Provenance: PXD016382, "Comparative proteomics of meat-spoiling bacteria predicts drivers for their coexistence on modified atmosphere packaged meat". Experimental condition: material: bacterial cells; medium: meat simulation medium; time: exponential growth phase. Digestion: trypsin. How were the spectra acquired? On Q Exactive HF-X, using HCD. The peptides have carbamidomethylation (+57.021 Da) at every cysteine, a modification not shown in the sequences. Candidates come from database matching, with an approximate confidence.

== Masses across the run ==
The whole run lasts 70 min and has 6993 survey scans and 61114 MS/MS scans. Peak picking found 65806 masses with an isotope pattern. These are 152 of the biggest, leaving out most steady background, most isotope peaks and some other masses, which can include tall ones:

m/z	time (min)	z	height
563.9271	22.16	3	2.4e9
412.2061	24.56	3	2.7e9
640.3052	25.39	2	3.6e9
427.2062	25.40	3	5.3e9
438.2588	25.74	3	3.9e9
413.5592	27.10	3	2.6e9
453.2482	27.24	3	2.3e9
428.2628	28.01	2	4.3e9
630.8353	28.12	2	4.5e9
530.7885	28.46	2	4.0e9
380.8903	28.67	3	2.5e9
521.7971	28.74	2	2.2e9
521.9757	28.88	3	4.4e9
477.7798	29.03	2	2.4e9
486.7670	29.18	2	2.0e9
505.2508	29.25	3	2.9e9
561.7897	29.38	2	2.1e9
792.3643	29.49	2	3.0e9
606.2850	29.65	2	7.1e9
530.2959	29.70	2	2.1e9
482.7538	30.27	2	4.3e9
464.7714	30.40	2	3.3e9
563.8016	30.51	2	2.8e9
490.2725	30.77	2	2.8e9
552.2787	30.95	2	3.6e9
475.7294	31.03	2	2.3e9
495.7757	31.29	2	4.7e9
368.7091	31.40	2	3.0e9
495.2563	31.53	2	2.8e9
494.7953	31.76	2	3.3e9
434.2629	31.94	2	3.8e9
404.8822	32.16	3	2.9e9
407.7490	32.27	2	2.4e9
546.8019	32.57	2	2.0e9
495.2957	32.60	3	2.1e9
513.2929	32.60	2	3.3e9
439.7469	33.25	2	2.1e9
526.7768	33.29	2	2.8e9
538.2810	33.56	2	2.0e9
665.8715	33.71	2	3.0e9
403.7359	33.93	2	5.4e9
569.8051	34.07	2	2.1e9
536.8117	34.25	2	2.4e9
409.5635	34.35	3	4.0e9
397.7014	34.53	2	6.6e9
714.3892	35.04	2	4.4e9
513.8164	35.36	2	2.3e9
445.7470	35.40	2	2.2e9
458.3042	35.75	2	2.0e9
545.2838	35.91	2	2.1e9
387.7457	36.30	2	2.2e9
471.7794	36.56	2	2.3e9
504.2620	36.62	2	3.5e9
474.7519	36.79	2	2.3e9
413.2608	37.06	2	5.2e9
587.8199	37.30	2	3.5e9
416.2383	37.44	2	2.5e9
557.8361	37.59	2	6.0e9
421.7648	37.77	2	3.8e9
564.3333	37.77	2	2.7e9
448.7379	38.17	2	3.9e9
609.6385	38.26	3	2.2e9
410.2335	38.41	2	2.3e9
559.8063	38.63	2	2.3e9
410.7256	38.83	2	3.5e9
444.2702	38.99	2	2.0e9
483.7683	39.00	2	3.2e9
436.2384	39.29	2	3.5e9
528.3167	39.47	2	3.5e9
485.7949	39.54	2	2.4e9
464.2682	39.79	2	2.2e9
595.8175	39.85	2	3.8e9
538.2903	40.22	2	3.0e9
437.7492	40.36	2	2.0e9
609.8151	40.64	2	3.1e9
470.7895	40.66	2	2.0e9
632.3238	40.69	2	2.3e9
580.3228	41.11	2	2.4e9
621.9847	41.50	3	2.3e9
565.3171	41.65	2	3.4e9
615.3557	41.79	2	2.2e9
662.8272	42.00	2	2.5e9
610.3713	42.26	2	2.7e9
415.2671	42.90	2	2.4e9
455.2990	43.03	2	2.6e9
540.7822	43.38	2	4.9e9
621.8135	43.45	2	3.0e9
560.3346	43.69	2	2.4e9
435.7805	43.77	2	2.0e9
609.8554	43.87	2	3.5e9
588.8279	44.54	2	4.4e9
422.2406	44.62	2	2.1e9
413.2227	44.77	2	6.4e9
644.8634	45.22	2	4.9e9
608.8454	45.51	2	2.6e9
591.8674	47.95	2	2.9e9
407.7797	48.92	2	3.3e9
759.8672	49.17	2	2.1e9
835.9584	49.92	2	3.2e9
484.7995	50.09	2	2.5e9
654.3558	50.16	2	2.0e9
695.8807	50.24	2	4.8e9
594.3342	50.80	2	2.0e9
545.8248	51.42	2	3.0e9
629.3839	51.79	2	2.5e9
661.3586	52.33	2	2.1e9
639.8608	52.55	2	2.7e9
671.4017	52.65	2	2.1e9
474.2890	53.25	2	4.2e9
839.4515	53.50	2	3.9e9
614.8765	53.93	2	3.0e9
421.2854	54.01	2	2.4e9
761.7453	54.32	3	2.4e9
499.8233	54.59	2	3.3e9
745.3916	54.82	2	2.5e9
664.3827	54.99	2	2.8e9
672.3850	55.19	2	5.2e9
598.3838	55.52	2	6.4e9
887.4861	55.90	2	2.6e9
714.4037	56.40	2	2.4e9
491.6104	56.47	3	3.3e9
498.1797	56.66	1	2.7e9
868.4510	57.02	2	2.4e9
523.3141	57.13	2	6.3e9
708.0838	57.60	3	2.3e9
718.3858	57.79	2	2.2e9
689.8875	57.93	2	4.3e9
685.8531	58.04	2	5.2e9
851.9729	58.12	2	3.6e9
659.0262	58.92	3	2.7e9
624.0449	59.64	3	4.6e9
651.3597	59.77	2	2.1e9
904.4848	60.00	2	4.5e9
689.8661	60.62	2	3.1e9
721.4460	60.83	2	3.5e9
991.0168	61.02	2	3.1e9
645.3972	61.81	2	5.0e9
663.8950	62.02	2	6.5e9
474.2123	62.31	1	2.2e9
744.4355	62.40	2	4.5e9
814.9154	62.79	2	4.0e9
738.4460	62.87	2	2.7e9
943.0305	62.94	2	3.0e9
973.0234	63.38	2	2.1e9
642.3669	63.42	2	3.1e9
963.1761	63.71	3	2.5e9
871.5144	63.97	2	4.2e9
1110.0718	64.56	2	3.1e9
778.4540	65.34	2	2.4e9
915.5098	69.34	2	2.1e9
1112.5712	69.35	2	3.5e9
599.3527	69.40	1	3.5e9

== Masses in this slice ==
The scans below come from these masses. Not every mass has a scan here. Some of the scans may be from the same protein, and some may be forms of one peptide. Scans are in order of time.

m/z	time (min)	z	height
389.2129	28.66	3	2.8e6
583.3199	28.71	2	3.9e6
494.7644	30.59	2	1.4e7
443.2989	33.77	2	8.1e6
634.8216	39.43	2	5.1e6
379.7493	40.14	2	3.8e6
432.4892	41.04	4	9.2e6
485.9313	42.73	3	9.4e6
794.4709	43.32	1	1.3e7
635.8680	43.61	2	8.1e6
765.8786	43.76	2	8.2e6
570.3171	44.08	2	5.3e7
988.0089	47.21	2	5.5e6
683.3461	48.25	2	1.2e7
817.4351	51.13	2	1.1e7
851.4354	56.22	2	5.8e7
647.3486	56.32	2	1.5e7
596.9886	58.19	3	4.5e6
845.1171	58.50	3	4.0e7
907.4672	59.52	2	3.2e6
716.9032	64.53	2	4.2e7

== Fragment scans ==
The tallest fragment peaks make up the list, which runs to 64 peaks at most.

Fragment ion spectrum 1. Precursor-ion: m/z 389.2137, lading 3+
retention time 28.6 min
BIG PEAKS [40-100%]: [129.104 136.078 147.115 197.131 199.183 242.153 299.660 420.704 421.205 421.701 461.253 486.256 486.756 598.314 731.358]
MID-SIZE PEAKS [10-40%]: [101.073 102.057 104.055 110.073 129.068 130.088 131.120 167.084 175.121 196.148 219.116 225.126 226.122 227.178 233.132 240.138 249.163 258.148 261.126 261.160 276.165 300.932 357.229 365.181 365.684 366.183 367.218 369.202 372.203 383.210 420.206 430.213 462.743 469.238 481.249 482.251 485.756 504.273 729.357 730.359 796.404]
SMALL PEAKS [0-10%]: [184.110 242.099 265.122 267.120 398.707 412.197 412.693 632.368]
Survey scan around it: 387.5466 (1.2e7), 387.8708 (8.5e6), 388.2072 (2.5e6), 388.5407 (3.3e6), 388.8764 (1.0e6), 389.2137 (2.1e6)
Labelled peaks:
y1 +K	147.115
y4 +DIE	504.273
y5 +K	632.368
y7^2 +YE	462.743
b2 +QI	242.153
y1-H2O	129.104
y1-NH3	130.088
y2-H2O	258.148
y6-H2O^2	372.203
b2-NH3	225.126
a1	101.073
precursor-H2O^3	383.210
immonium E	102.057
immonium Y	136.078
Peptide candidates: {"QIYEKDIEK": 0.98}
Protein: Cardiolipin synthase (cls, A0A7Z8CXH0)

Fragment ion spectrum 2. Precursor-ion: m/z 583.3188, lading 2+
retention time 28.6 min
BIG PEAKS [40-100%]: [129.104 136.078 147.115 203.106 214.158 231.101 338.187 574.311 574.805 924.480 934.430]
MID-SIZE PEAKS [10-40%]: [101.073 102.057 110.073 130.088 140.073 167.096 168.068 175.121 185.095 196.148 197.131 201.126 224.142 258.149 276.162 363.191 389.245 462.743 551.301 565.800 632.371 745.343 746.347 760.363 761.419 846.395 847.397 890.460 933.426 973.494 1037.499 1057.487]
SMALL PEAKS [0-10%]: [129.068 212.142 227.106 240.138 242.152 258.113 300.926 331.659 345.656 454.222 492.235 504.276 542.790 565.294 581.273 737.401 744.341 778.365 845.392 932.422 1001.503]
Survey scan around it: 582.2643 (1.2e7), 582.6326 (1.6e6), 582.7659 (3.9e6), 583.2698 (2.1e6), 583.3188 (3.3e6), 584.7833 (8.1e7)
Same neutral mass as scan 1, in a different charge state and at about the same time. Shared peaks include scan 1's b2, y1, y4, y5 and y7^2.
Labelled peaks:
y1 +K	147.115
y2 +E	276.162
y3 +I	389.245
y4 +D	504.276
y5 +K	632.371
y6 +E	761.419
y7 +Y	924.480
y7^2	462.743
b2 +QI	242.152
y1-H2O	129.104
y1-NH3	130.088
y2-H2O	258.149
b2-H2O	224.142
b6-NH3	760.363
b8-H2O	1001.503
a1	101.073
a2	214.158
precursor-H2O^2	574.311
precursor-NH3^2	574.805
immonium E	102.057
immonium Y	136.078
Peptide candidates: {"QIYEKDIEK": 0.99}
Protein: Cardiolipin synthase (cls, A0A7Z8CXH0)

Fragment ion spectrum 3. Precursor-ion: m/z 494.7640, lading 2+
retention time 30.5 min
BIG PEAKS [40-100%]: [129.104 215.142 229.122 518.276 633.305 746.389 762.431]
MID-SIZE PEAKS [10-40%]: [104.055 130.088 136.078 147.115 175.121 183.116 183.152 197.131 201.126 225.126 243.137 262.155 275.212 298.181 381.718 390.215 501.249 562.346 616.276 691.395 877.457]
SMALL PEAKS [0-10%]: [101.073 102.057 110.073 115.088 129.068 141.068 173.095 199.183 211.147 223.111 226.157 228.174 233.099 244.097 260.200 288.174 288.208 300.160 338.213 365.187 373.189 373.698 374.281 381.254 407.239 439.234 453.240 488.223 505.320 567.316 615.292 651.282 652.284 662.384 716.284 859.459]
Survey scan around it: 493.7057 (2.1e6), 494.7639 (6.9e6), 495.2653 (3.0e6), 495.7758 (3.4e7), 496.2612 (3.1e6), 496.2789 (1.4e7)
Labelled peaks:
y1 +R	175.121
y2 +S	262.155
y3 +Q	390.215
y4 +Q	518.276
y5 +D	633.305
y6 +L	746.389
y6^2	373.698
b2 +EL	243.137
y3-NH3	373.189
y4-NH3	501.249
y5-H2O	615.292
y5-NH3	616.276
y6-NH3^2	365.187
b2-H2O	225.126
b3-H2O	338.213
b4-H2O	453.240
a1	102.057
a2	215.142
internal LD-CO	201.126
internal LD	229.122
internal DQ	244.097
immonium Q	101.073
Peptide candidates: {"ELLDQQSR": 0.99}
Protein: Cardiolipin synthase (cls, A0A7Z8CXH0)

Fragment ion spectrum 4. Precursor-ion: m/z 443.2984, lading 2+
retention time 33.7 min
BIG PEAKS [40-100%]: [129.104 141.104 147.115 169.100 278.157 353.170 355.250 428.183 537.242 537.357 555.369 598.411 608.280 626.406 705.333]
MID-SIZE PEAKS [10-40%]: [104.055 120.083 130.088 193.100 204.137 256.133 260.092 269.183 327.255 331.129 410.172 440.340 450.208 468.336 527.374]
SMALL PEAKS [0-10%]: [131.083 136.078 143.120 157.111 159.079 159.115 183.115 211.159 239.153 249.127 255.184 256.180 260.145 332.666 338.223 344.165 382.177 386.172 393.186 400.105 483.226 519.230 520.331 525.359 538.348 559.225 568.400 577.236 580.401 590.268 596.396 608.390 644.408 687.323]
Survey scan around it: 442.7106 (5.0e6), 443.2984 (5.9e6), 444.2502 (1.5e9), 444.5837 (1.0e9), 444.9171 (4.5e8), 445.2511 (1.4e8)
Labelled peaks:
y1 +K	147.115
y2 +G	204.137
y6	644.408
y1-NH3	130.088
Peptide candidates: {"KIVIIDGK": 0.90}
Protein: Cardiolipin synthase (cls, A0A7Z8CXH0)

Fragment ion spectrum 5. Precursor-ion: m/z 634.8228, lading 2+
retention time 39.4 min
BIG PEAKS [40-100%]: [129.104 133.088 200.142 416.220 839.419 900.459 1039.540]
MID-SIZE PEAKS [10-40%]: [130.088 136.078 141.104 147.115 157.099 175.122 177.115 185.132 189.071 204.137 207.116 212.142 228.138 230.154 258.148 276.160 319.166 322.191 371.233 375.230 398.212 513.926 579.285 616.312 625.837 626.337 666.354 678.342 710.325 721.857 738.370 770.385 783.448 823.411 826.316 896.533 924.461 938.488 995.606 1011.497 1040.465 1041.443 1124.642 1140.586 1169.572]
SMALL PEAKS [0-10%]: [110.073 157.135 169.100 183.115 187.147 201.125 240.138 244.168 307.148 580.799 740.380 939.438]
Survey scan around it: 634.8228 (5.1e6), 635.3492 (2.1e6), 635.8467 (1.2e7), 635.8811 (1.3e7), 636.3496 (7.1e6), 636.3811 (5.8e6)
Labelled peaks:
y1 +K	147.115
y2 +G	204.137
y3 +N[+0.9840]	319.166
y4 +P	416.220
y5 +Y	579.285
y6 +M	710.325
y7 +L	823.411
y8 +T	924.461
y9 +S	1011.497
y11 +GT	1169.572
b2 +VG	157.099
b3 +T	258.148
y1-NH3	130.088
y4-H2O	398.212
b3-H2O	240.138
a2	129.104
a3	230.154
immonium Y	136.078
Peptide candidates: {"VGTSTLMYPN[+0.9840]GK": 0.99}
Protein: Glutamate 5-kinase (proB, A0AAW8RA44)

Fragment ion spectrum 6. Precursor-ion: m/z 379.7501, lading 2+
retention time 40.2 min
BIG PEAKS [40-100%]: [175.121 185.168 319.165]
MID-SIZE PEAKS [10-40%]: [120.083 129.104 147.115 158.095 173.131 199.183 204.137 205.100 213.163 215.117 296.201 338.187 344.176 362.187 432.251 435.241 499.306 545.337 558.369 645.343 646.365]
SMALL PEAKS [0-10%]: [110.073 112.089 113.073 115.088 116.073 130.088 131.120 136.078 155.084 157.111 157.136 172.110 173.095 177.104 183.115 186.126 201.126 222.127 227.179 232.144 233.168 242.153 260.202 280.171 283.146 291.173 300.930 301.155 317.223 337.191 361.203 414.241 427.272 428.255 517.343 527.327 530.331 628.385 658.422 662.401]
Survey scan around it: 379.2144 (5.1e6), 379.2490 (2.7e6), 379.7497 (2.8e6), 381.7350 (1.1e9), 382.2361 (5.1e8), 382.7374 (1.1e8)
Labelled peaks:
y1 +K	147.115
y2 +G	204.137
y3 +D	319.165
y4 +I	432.251
y5 +I	545.337
b2 +IV	213.163
y1-H2O	129.104
y1-NH3	130.088
y2-H2O	186.126
y3-H2O	301.155
y4-H2O	414.241
y5-H2O	527.327
a2	185.168
Peptide candidates: {"IVIIDGK selected as M+1": 0.98}
Protein: Cardiolipin synthase (cls, A0A7Z8CXH0)

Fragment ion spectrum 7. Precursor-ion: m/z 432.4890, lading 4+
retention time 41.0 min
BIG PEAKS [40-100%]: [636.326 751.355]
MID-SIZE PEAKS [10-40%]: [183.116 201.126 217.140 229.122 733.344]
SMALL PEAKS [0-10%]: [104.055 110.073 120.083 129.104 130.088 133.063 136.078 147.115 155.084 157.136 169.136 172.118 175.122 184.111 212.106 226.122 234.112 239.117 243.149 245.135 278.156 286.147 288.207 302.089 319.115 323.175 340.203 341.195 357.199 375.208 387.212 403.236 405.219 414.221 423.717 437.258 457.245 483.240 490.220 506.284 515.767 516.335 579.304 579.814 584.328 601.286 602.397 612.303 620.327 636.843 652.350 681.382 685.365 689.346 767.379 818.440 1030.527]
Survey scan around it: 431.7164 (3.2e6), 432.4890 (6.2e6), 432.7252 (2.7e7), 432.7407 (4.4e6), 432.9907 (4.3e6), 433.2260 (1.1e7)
Labelled peaks:
y1 +R	175.122
y3 +VY	437.258
y4 +F	584.328
y5 +P	681.382
y5^2	341.195
y6 +H	818.440
y8 +PD	1030.527
y8^2	515.767
y9^2 +K	579.814
y11^2 +PN	685.365
y11^3	457.245
b2 +IM	245.135
b6-H2O^2	340.203
b11-H2O^2	636.843
a2	217.140
internal PNKPDH	689.346
immonium M	104.055
immonium H	110.073
immonium F	120.083
immonium Y	136.078
Peptide candidates: {"IMIPNKPDHPFVYR": 0.99}
Protein: Cardiolipin synthase (cls, A0A7Z8CXH0)
Likely also present: IDGFGPMK, charge 2, m/z 432.72; its peaks: y1 147.115, b2 229.122, y2 278.156, b3 286.147, y5 579.304, y6 636.326, y7 751.355

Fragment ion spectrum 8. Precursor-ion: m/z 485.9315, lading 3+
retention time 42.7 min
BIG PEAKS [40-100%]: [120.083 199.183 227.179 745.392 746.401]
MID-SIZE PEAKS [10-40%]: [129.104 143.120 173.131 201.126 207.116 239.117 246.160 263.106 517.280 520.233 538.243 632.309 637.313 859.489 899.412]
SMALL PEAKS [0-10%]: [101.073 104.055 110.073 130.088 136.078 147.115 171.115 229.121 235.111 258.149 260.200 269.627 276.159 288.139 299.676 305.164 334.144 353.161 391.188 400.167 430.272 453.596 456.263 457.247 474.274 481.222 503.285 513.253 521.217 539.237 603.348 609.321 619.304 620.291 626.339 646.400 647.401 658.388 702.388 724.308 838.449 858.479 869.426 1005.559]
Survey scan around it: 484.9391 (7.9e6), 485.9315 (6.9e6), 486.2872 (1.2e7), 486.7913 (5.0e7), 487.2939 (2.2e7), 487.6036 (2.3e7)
Labelled peaks:
y1 +K	147.115
y4 +QQA	474.274
y6 +DI	702.388
b2 +FD	263.106
b3 +H	400.167
b4 +L	513.253
b5 +I	626.339
b7 +QD	869.426
y1-H2O	129.104
y1-NH3	130.088
y2-NH3	201.126
y4-H2O	456.263
y4-NH3	457.247
a2	235.111
immonium Q	101.073
immonium H	110.073
immonium F	120.083
Peptide candidates: {"FDHLIQDIQQAK": 0.99}
Protein: Cardiolipin synthase (cls, A0A7Z8CXH0)
Likely also present: ILIIEDEK, charge 2, m/z 486.79; its peaks: b2 227.179, y2 276.159, y3 391.188, y4 520.233, y6 746.401, y7 859.489

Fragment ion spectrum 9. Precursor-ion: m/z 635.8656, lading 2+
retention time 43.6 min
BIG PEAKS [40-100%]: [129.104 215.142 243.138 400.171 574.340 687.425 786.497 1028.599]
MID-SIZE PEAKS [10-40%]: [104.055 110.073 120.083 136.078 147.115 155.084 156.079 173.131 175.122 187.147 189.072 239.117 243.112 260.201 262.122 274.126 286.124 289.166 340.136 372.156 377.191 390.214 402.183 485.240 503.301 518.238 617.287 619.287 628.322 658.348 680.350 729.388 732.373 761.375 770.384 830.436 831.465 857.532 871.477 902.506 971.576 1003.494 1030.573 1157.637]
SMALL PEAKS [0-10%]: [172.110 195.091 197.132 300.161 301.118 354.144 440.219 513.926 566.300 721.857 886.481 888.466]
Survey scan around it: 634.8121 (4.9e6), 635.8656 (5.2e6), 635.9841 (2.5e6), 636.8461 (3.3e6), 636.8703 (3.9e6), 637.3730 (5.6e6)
Labelled peaks:
y1 +R	175.122
y3 +QS	390.214
y4 +L	503.301
y5 +A	574.340
y6 +L	687.425
y7 +V	786.497
y8 +A	857.532
y9 +N	971.576
y10 +G	1028.599
y11 +E	1157.637
b2 +IE	243.138
b3 +G	300.161
b5 +NA	485.240
b6-H2O	566.300
a2	215.142
internal GNA	243.112
internal EGN	301.118
internal EGNA	372.156
Peptide candidates: {"IEGNAVLALQSR": 0.90}
Protein: Cardiolipin synthase (cls, A0A7Z8CXH0)
Likely also present: ADFNVPMKDGVITNDNR, charge 3, m/z 635.99; its peaks: y2 289.166, y4 518.238, y5 619.287, y6 732.373, y8 888.466, y9 1003.494

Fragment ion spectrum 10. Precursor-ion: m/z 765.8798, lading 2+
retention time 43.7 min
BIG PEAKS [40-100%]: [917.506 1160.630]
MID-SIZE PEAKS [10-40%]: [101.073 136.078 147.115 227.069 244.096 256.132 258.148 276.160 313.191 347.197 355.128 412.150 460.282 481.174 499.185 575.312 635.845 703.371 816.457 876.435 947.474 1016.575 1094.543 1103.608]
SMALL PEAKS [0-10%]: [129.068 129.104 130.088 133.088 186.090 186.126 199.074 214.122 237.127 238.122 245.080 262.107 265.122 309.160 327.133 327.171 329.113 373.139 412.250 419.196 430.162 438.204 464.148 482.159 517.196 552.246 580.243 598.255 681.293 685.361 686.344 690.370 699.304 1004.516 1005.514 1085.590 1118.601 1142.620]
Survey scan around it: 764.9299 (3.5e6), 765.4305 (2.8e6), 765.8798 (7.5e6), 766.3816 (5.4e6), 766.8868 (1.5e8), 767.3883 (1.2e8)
Labelled peaks:
y1 +K	147.115
y7	690.370
y9 +GE	876.435
y10 +A	947.474
y11 +F	1094.543
y1-H2O	129.104
y1-NH3	130.088
y3-NH3	258.148
b3-H2O	256.132
b4-H2O	419.196
immonium Y	136.078
Peptide candidates: {"ATTYFAGEMVNAGAK": 0.90}
Protein: Cardiolipin synthase (cls, A0A7Z8CXH0)

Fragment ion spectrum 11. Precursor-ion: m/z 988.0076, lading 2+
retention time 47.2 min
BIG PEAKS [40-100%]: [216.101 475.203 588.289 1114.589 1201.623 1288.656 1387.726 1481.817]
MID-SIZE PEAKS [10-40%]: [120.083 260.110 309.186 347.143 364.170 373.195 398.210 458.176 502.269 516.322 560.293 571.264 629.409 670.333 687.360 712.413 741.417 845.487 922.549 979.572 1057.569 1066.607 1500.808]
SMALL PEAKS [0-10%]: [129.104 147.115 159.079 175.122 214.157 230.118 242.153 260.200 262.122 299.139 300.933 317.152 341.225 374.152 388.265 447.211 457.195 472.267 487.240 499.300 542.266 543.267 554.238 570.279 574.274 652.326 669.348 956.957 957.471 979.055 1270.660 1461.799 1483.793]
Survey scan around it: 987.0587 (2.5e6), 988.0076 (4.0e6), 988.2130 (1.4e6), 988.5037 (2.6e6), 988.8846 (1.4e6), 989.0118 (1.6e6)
Labelled peaks:
y1 +K	147.115
y2 +I	260.200
y3 +Q	388.265
y4 +Q	516.322
y5 +L	629.409
y7 +SE	845.487
y9 +PD	1057.569
y10 +G	1114.589
y11 +S	1201.623
y12 +S	1288.656
y13 +V	1387.726
y14 +I	1500.808
b2 +TN	216.101
b3 +M	347.143
b4 +Q	475.203
b5 +I	588.289
b6 +V	687.360
y1-H2O	129.104
y4-NH3	499.300
y6-NH3	741.417
y14-NH3	1483.793
b4-H2O	457.195
b4-NH3	458.176
b5-H2O	570.279
b5-NH3	571.264
b6-H2O	669.348
b6-NH3	670.333
a4	447.211
a5	560.293
internal QI-CO	214.157
internal QI	242.153
internal MQ	260.110
internal QIV	341.225
internal MQI	373.195
internal NMQ	374.152
internal MQIV	472.267
internal NMQI	487.240
Peptide candidates: {"TNMQIVSSGPDSELQQIK": 0.99}
Protein: Cardiolipin synthase (cls, A0A7Z8CXH0)

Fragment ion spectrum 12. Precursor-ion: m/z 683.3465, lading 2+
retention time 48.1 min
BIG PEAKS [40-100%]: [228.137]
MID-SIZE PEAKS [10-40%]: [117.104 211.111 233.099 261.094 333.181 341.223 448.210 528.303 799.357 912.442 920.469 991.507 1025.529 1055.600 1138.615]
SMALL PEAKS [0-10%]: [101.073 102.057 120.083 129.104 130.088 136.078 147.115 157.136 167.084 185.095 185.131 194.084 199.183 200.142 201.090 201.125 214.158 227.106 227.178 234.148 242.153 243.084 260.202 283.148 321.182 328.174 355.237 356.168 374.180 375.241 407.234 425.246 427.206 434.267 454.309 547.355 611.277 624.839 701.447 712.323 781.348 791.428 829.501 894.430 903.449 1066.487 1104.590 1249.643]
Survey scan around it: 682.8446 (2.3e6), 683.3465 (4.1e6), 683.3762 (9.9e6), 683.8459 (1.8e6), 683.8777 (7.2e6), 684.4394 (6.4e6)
Labelled peaks:
y1 +K	147.115
y2 +S	234.148
y3 +S	321.182
y4 +L	434.267
y5 +L	547.355
y7 +DE	791.428
y8 +E	920.469
y9 +A	991.507
y10 +L	1104.590
b2 +EM	261.094
b3 +L	374.180
y1-H2O	129.104
y1-NH3	130.088
y8-NH3	903.449
b2-H2O	243.084
b3-H2O	356.168
b4-H2O	427.206
a1	102.057
a2	233.099
Peptide candidates: {"EMLAEDELLSSK selected as M+1": 0.99}
Protein: Cardiolipin synthase (cls, A0A7Z8CXH0)

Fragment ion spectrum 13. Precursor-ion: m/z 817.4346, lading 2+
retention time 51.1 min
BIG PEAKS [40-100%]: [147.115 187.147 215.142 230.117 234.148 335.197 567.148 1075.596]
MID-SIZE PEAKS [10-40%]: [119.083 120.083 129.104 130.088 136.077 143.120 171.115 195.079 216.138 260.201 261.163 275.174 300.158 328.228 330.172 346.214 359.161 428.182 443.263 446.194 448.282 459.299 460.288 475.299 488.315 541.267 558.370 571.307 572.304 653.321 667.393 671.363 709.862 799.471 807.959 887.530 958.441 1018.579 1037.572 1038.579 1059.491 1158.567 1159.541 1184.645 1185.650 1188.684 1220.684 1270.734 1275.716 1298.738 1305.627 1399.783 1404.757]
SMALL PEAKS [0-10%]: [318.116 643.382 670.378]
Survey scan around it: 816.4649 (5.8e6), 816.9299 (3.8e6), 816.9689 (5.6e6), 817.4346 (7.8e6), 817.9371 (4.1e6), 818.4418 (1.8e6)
Labelled peaks:
y1 +K	147.115
y2 +Q	275.174
y3 +A	346.214
y4 +L	459.299
y5 +V	558.370
y8 +SEL	887.530
y9 +M	1018.579
y10 +G	1075.596
y11 +I	1188.684
y12 +S	1275.716
y13 +E	1404.757
b2 +TQ	230.117
b3 +E	359.161
b4 +S	446.194
y1-H2O	129.104
y1-NH3	130.088
b4-H2O	428.182
b5-H2O	541.267
internal ESI	330.172
Peptide candidates: {"TQESIGMSELVLAQK": 0.90}
Protein: Cardiolipin synthase (cls, A0A7Z8CXH0)
Likely also present: GLEIPREEIFITSK, charge 2, m/z 816.47; its peaks: b2 171.115, y2 234.148, b3 300.158, y3 335.197, y4 448.282, b9 1037.572, b10 1184.645

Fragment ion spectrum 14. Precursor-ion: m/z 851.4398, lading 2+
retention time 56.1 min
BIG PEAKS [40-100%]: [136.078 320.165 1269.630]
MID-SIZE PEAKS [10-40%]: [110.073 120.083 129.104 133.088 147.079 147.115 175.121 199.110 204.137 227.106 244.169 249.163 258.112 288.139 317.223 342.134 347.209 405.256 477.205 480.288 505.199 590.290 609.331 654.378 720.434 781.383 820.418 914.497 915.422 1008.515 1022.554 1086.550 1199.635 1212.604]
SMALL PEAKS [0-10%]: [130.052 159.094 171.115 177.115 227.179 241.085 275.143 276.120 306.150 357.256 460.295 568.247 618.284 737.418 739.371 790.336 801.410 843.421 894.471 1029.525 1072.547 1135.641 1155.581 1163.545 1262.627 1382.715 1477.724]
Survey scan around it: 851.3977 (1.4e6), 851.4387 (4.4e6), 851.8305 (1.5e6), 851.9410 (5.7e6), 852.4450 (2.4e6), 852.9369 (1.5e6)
Labelled peaks:
y1 +K	147.115
y2 +G	204.137
y3 +L	317.223
y4 +Y	480.288
y5 +E	609.331
y7 +GD	781.383
y8 +I	894.471
y9 +N	1008.515
y10 +F	1155.581
y11 +G	1212.604
y12 +G	1269.630
y13 +I	1382.715
b3 +VGY	320.165
a2	129.104
immonium F	120.083
immonium Y	136.078
Peptide candidates: {"VGYIGGFNIGDEYLGK": 0.99}
Protein: Cardiolipin synthase (cls, A0A7Z8CXH0)

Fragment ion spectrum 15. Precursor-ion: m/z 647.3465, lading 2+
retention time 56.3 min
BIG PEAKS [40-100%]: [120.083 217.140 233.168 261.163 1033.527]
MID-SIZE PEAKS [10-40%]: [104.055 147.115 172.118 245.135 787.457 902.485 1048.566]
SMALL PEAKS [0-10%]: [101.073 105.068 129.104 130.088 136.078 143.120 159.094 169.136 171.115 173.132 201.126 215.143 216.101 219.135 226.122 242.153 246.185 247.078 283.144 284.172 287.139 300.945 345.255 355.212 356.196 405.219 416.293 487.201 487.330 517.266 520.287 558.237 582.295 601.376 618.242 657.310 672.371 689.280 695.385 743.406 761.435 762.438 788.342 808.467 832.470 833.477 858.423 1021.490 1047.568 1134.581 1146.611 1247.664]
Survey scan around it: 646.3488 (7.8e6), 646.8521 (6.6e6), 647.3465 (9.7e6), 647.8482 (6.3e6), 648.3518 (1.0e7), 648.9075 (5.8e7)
Labelled peaks:
y1 +K	147.115
y2 +V	246.185
y3 +V	345.255
y4 +A	416.293
y5 +A	487.330
y6 +N	601.376
y7 +W	787.457
y8 +D	902.485
y9 +M	1033.527
y9^2	517.266
y10 +L	1146.611
b2 +FL	261.163
y1-H2O	129.104
y1-NH3	130.088
a2	233.168
internal LM-CO	217.140
internal AAV	242.153
internal LM	245.135
internal MD	247.078
internal NAAV	356.196
internal DWNA	487.201
immonium M	104.055
immonium F	120.083
immonium W	159.094
Peptide candidates: {"FLMDWNAAVVK": 0.99}
Protein: Cardiolipin synthase (cls, A0A7Z8CXH0)
Likely also present: LGEGPQIIIYDASMVAHK, charge 3, m/z 648.02; its peaks: b2 171.115, y3 355.212, b6 582.295, b7 695.385, b8 808.467, y8 858.423, y9 1021.490, y10 1134.581, y11 1247.664

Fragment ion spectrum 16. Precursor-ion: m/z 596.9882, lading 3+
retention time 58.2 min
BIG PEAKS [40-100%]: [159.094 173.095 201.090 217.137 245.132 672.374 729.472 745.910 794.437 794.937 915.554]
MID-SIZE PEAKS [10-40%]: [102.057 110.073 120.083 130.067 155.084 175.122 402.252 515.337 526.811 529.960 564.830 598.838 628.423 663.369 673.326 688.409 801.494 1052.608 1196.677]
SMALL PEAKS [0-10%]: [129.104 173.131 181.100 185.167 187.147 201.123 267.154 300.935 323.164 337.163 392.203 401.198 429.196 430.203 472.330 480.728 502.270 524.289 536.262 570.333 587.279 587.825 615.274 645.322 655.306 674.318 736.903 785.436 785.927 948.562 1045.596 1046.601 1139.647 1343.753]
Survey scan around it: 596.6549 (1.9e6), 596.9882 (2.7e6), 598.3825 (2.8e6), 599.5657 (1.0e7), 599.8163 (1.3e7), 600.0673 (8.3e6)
Labelled peaks:
y1 +R	175.122
y3 +NL	402.252
y4 +I	515.337
y5 +I	628.423
y6 +T	729.472
y7 +W	915.554
y8 +H	1052.608
y8^2	526.811
y9 +S	1139.647
y9^2	570.333
y10 +G	1196.677
y10^2	598.838
y11 +F	1343.753
y11^2	672.374
y12^2 +F	745.910
y13^2 +P	794.437
y13^3	529.960
b2 +AE	201.090
y11-H2O^2	663.369
y12-H2O^2	736.903
y13-H2O^2	785.436
y13-NH3^2	785.927
a2	173.095
internal PF-CO	217.137
internal PF	245.132
internal PFF	392.203
internal FGSH	429.196
internal PFFGS	536.262
immonium E	102.057
immonium H	110.073
immonium F	120.083
immonium W	159.094
y13^2 13C	794.937
Peptide candidates: {"AEPFFGSHWTIINLR selected as M+1": 0.99}
Protein: Cardiolipin synthase (cls, A0A7Z8CXH0)

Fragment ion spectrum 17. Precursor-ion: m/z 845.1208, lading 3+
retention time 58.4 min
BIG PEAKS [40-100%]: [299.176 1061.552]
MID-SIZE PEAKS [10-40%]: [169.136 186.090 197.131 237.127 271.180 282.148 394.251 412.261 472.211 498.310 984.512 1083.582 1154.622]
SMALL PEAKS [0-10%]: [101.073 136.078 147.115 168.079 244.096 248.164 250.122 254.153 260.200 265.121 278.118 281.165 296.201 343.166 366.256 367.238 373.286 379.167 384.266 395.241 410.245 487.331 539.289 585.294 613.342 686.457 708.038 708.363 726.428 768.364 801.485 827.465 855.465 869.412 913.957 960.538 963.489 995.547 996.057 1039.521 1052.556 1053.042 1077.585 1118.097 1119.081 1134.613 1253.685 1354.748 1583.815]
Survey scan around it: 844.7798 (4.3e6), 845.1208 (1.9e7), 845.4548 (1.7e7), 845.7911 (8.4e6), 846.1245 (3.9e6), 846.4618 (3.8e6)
Labelled peaks:
y1 +K	147.115
y2 +T	248.164
y4 +HL	498.310
y5 +D	613.342
y6 +L	726.428
y7 +E	855.465
y8 +E	984.512
y9 +V	1083.582
y10 +A	1154.622
y11 +V	1253.685
y12 +T	1354.748
y14 +ND	1583.815
y16^2 +NE	913.957
y17^2 +V	963.489
y19^2 +PV	1061.552
y20^2 +I	1118.097
b2 +QG	186.090
b3 +I	299.176
b4 +I	412.261
y19-H2O^2	1052.556
y19-NH3^2	1053.042
b2-H2O	168.079
b3-H2O	281.165
b3-NH3	282.148
b4-H2O	394.251
a1	101.073
a3	271.180
a4	384.266
internal PV-CO	169.136
internal PV	197.131
internal NE	244.096
internal PVV	296.201
internal VNE	343.166
internal PVVN	410.245
internal PVVNE	539.289
Peptide candidates: {"QGIIPVVNENDTVAVEELDHLTK": 0.99}
Protein: Glutamate 5-kinase (proB, A0AAW8RA44)

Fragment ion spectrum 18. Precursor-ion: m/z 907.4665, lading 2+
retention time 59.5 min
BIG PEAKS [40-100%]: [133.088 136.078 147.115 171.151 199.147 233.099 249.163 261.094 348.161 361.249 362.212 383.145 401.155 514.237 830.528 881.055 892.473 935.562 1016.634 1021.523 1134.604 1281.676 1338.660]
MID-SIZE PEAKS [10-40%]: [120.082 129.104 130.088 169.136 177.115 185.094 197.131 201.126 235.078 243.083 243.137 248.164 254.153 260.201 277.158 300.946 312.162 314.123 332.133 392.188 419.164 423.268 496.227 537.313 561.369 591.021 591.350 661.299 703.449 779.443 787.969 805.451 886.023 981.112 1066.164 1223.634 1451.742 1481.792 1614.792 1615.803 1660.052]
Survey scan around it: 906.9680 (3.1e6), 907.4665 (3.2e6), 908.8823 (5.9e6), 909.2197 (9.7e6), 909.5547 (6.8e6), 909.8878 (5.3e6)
Labelled peaks:
y1 +K	147.115
y2 +T	248.164
y3 +L	361.249
y5 +SI	561.369
y8 +SDE	892.473
y9 +E	1021.523
y10 +L	1134.604
y11 +F	1281.676
y13 +SL	1481.792
b2 +EM	261.094
b3 +A	332.133
b4 +S	419.164
y1-H2O	129.104
y1-NH3	130.088
b2-H2O	243.083
b3-H2O	314.123
b4-H2O	401.155
b5-H2O	514.237
a2	233.099
immonium F	120.082
Peptide candidates: {"EMASLFLESDESILTK selected as M+1": 0.99}
Protein: Cardiolipin synthase (cls, A0A7Z8CXH0)

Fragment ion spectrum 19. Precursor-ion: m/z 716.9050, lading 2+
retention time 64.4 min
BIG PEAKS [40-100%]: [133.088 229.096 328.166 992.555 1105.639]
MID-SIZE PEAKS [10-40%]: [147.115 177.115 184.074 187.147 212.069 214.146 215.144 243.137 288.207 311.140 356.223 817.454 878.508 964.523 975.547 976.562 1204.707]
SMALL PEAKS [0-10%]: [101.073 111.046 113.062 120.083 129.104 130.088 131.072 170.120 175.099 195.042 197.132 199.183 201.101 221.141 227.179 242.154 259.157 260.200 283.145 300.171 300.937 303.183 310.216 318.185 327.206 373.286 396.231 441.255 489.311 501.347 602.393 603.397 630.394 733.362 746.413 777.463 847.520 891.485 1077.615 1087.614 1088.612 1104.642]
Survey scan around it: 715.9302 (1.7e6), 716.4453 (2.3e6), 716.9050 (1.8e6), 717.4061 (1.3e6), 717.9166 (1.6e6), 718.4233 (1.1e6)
Labelled peaks:
y1 +K	147.115
y2 +L	260.200
y3 +L	373.286
y4 +Q	501.347
y5 +E	630.394
y6 +F	777.463
y7 +T	878.508
y8 +N	992.555
y9 +I	1105.639
y10 +V	1204.707
b2 +NN	229.096
b3 +V	328.166
b4 +I	441.255
y1-H2O	129.104
y1-NH3	130.088
y9-NH3	1088.612
b2-NH3	212.069
b3-NH3	311.140
a2	201.101
a3	300.171
internal LL-CO	199.183
internal LL	227.179
internal QL	242.154
internal NVI	327.206
immonium Q	101.073
immonium F	120.083
Peptide candidates: {"NNVINTFEQLLK": 0.99}
Protein: Glutamate 5-kinase (proB, A0AAW8RA44)

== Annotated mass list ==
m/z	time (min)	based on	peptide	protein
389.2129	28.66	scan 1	QIYEKDIEK	cls
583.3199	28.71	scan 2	QIYEKDIEK	cls
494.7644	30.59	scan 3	ELLDQQSR	cls
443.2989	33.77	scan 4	KIVIIDGK	cls
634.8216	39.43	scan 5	VGTSTLMYPN[+0.9840]GK	proB
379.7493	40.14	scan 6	IVIIDGK selected as M+1	cls
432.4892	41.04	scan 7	IMIPNKPDHPFVYR	cls
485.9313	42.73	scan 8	FDHLIQDIQQAK	cls
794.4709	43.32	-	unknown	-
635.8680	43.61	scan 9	IEGNAVLALQSR	cls
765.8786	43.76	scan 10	ATTYFAGEMVNAGAK	cls
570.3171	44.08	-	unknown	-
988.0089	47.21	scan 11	TNMQIVSSGPDSELQQIK	cls
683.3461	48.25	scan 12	EMLAEDELLSSK selected as M+1	cls
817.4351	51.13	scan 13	TQESIGMSELVLAQK	cls
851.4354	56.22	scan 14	VGYIGGFNIGDEYLGK	cls
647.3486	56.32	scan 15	FLMDWNAAVVK	cls
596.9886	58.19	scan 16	AEPFFGSHWTIINLR selected as M+1	cls
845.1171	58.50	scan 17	QGIIPVVNENDTVAVEELDHLTK	proB
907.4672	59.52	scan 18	EMASLFLESDESILTK selected as M+1	cls
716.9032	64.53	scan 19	NNVINTFEQLLK	proB

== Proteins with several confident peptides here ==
- Scans 1, 2, 3, 4, 6, 7, 8, 9, 10, 11, 12, 13, 14, 15, 16 and 18: 15 peptides of Cardiolipin synthase (cls, A0A7Z8CXH0). These scans cover residues 68-94, 102-117, 131-142, 202-216, 224-247, 261-283, 302-319, 362-390, 444-452 and 459-466 of its 482 residues.
- Scans 5, 17 and 19: 3 peptides of Glutamate 5-kinase (proB, A0AAW8RA44). These scans cover residues 19-30 and 123-157 of its 274 residues.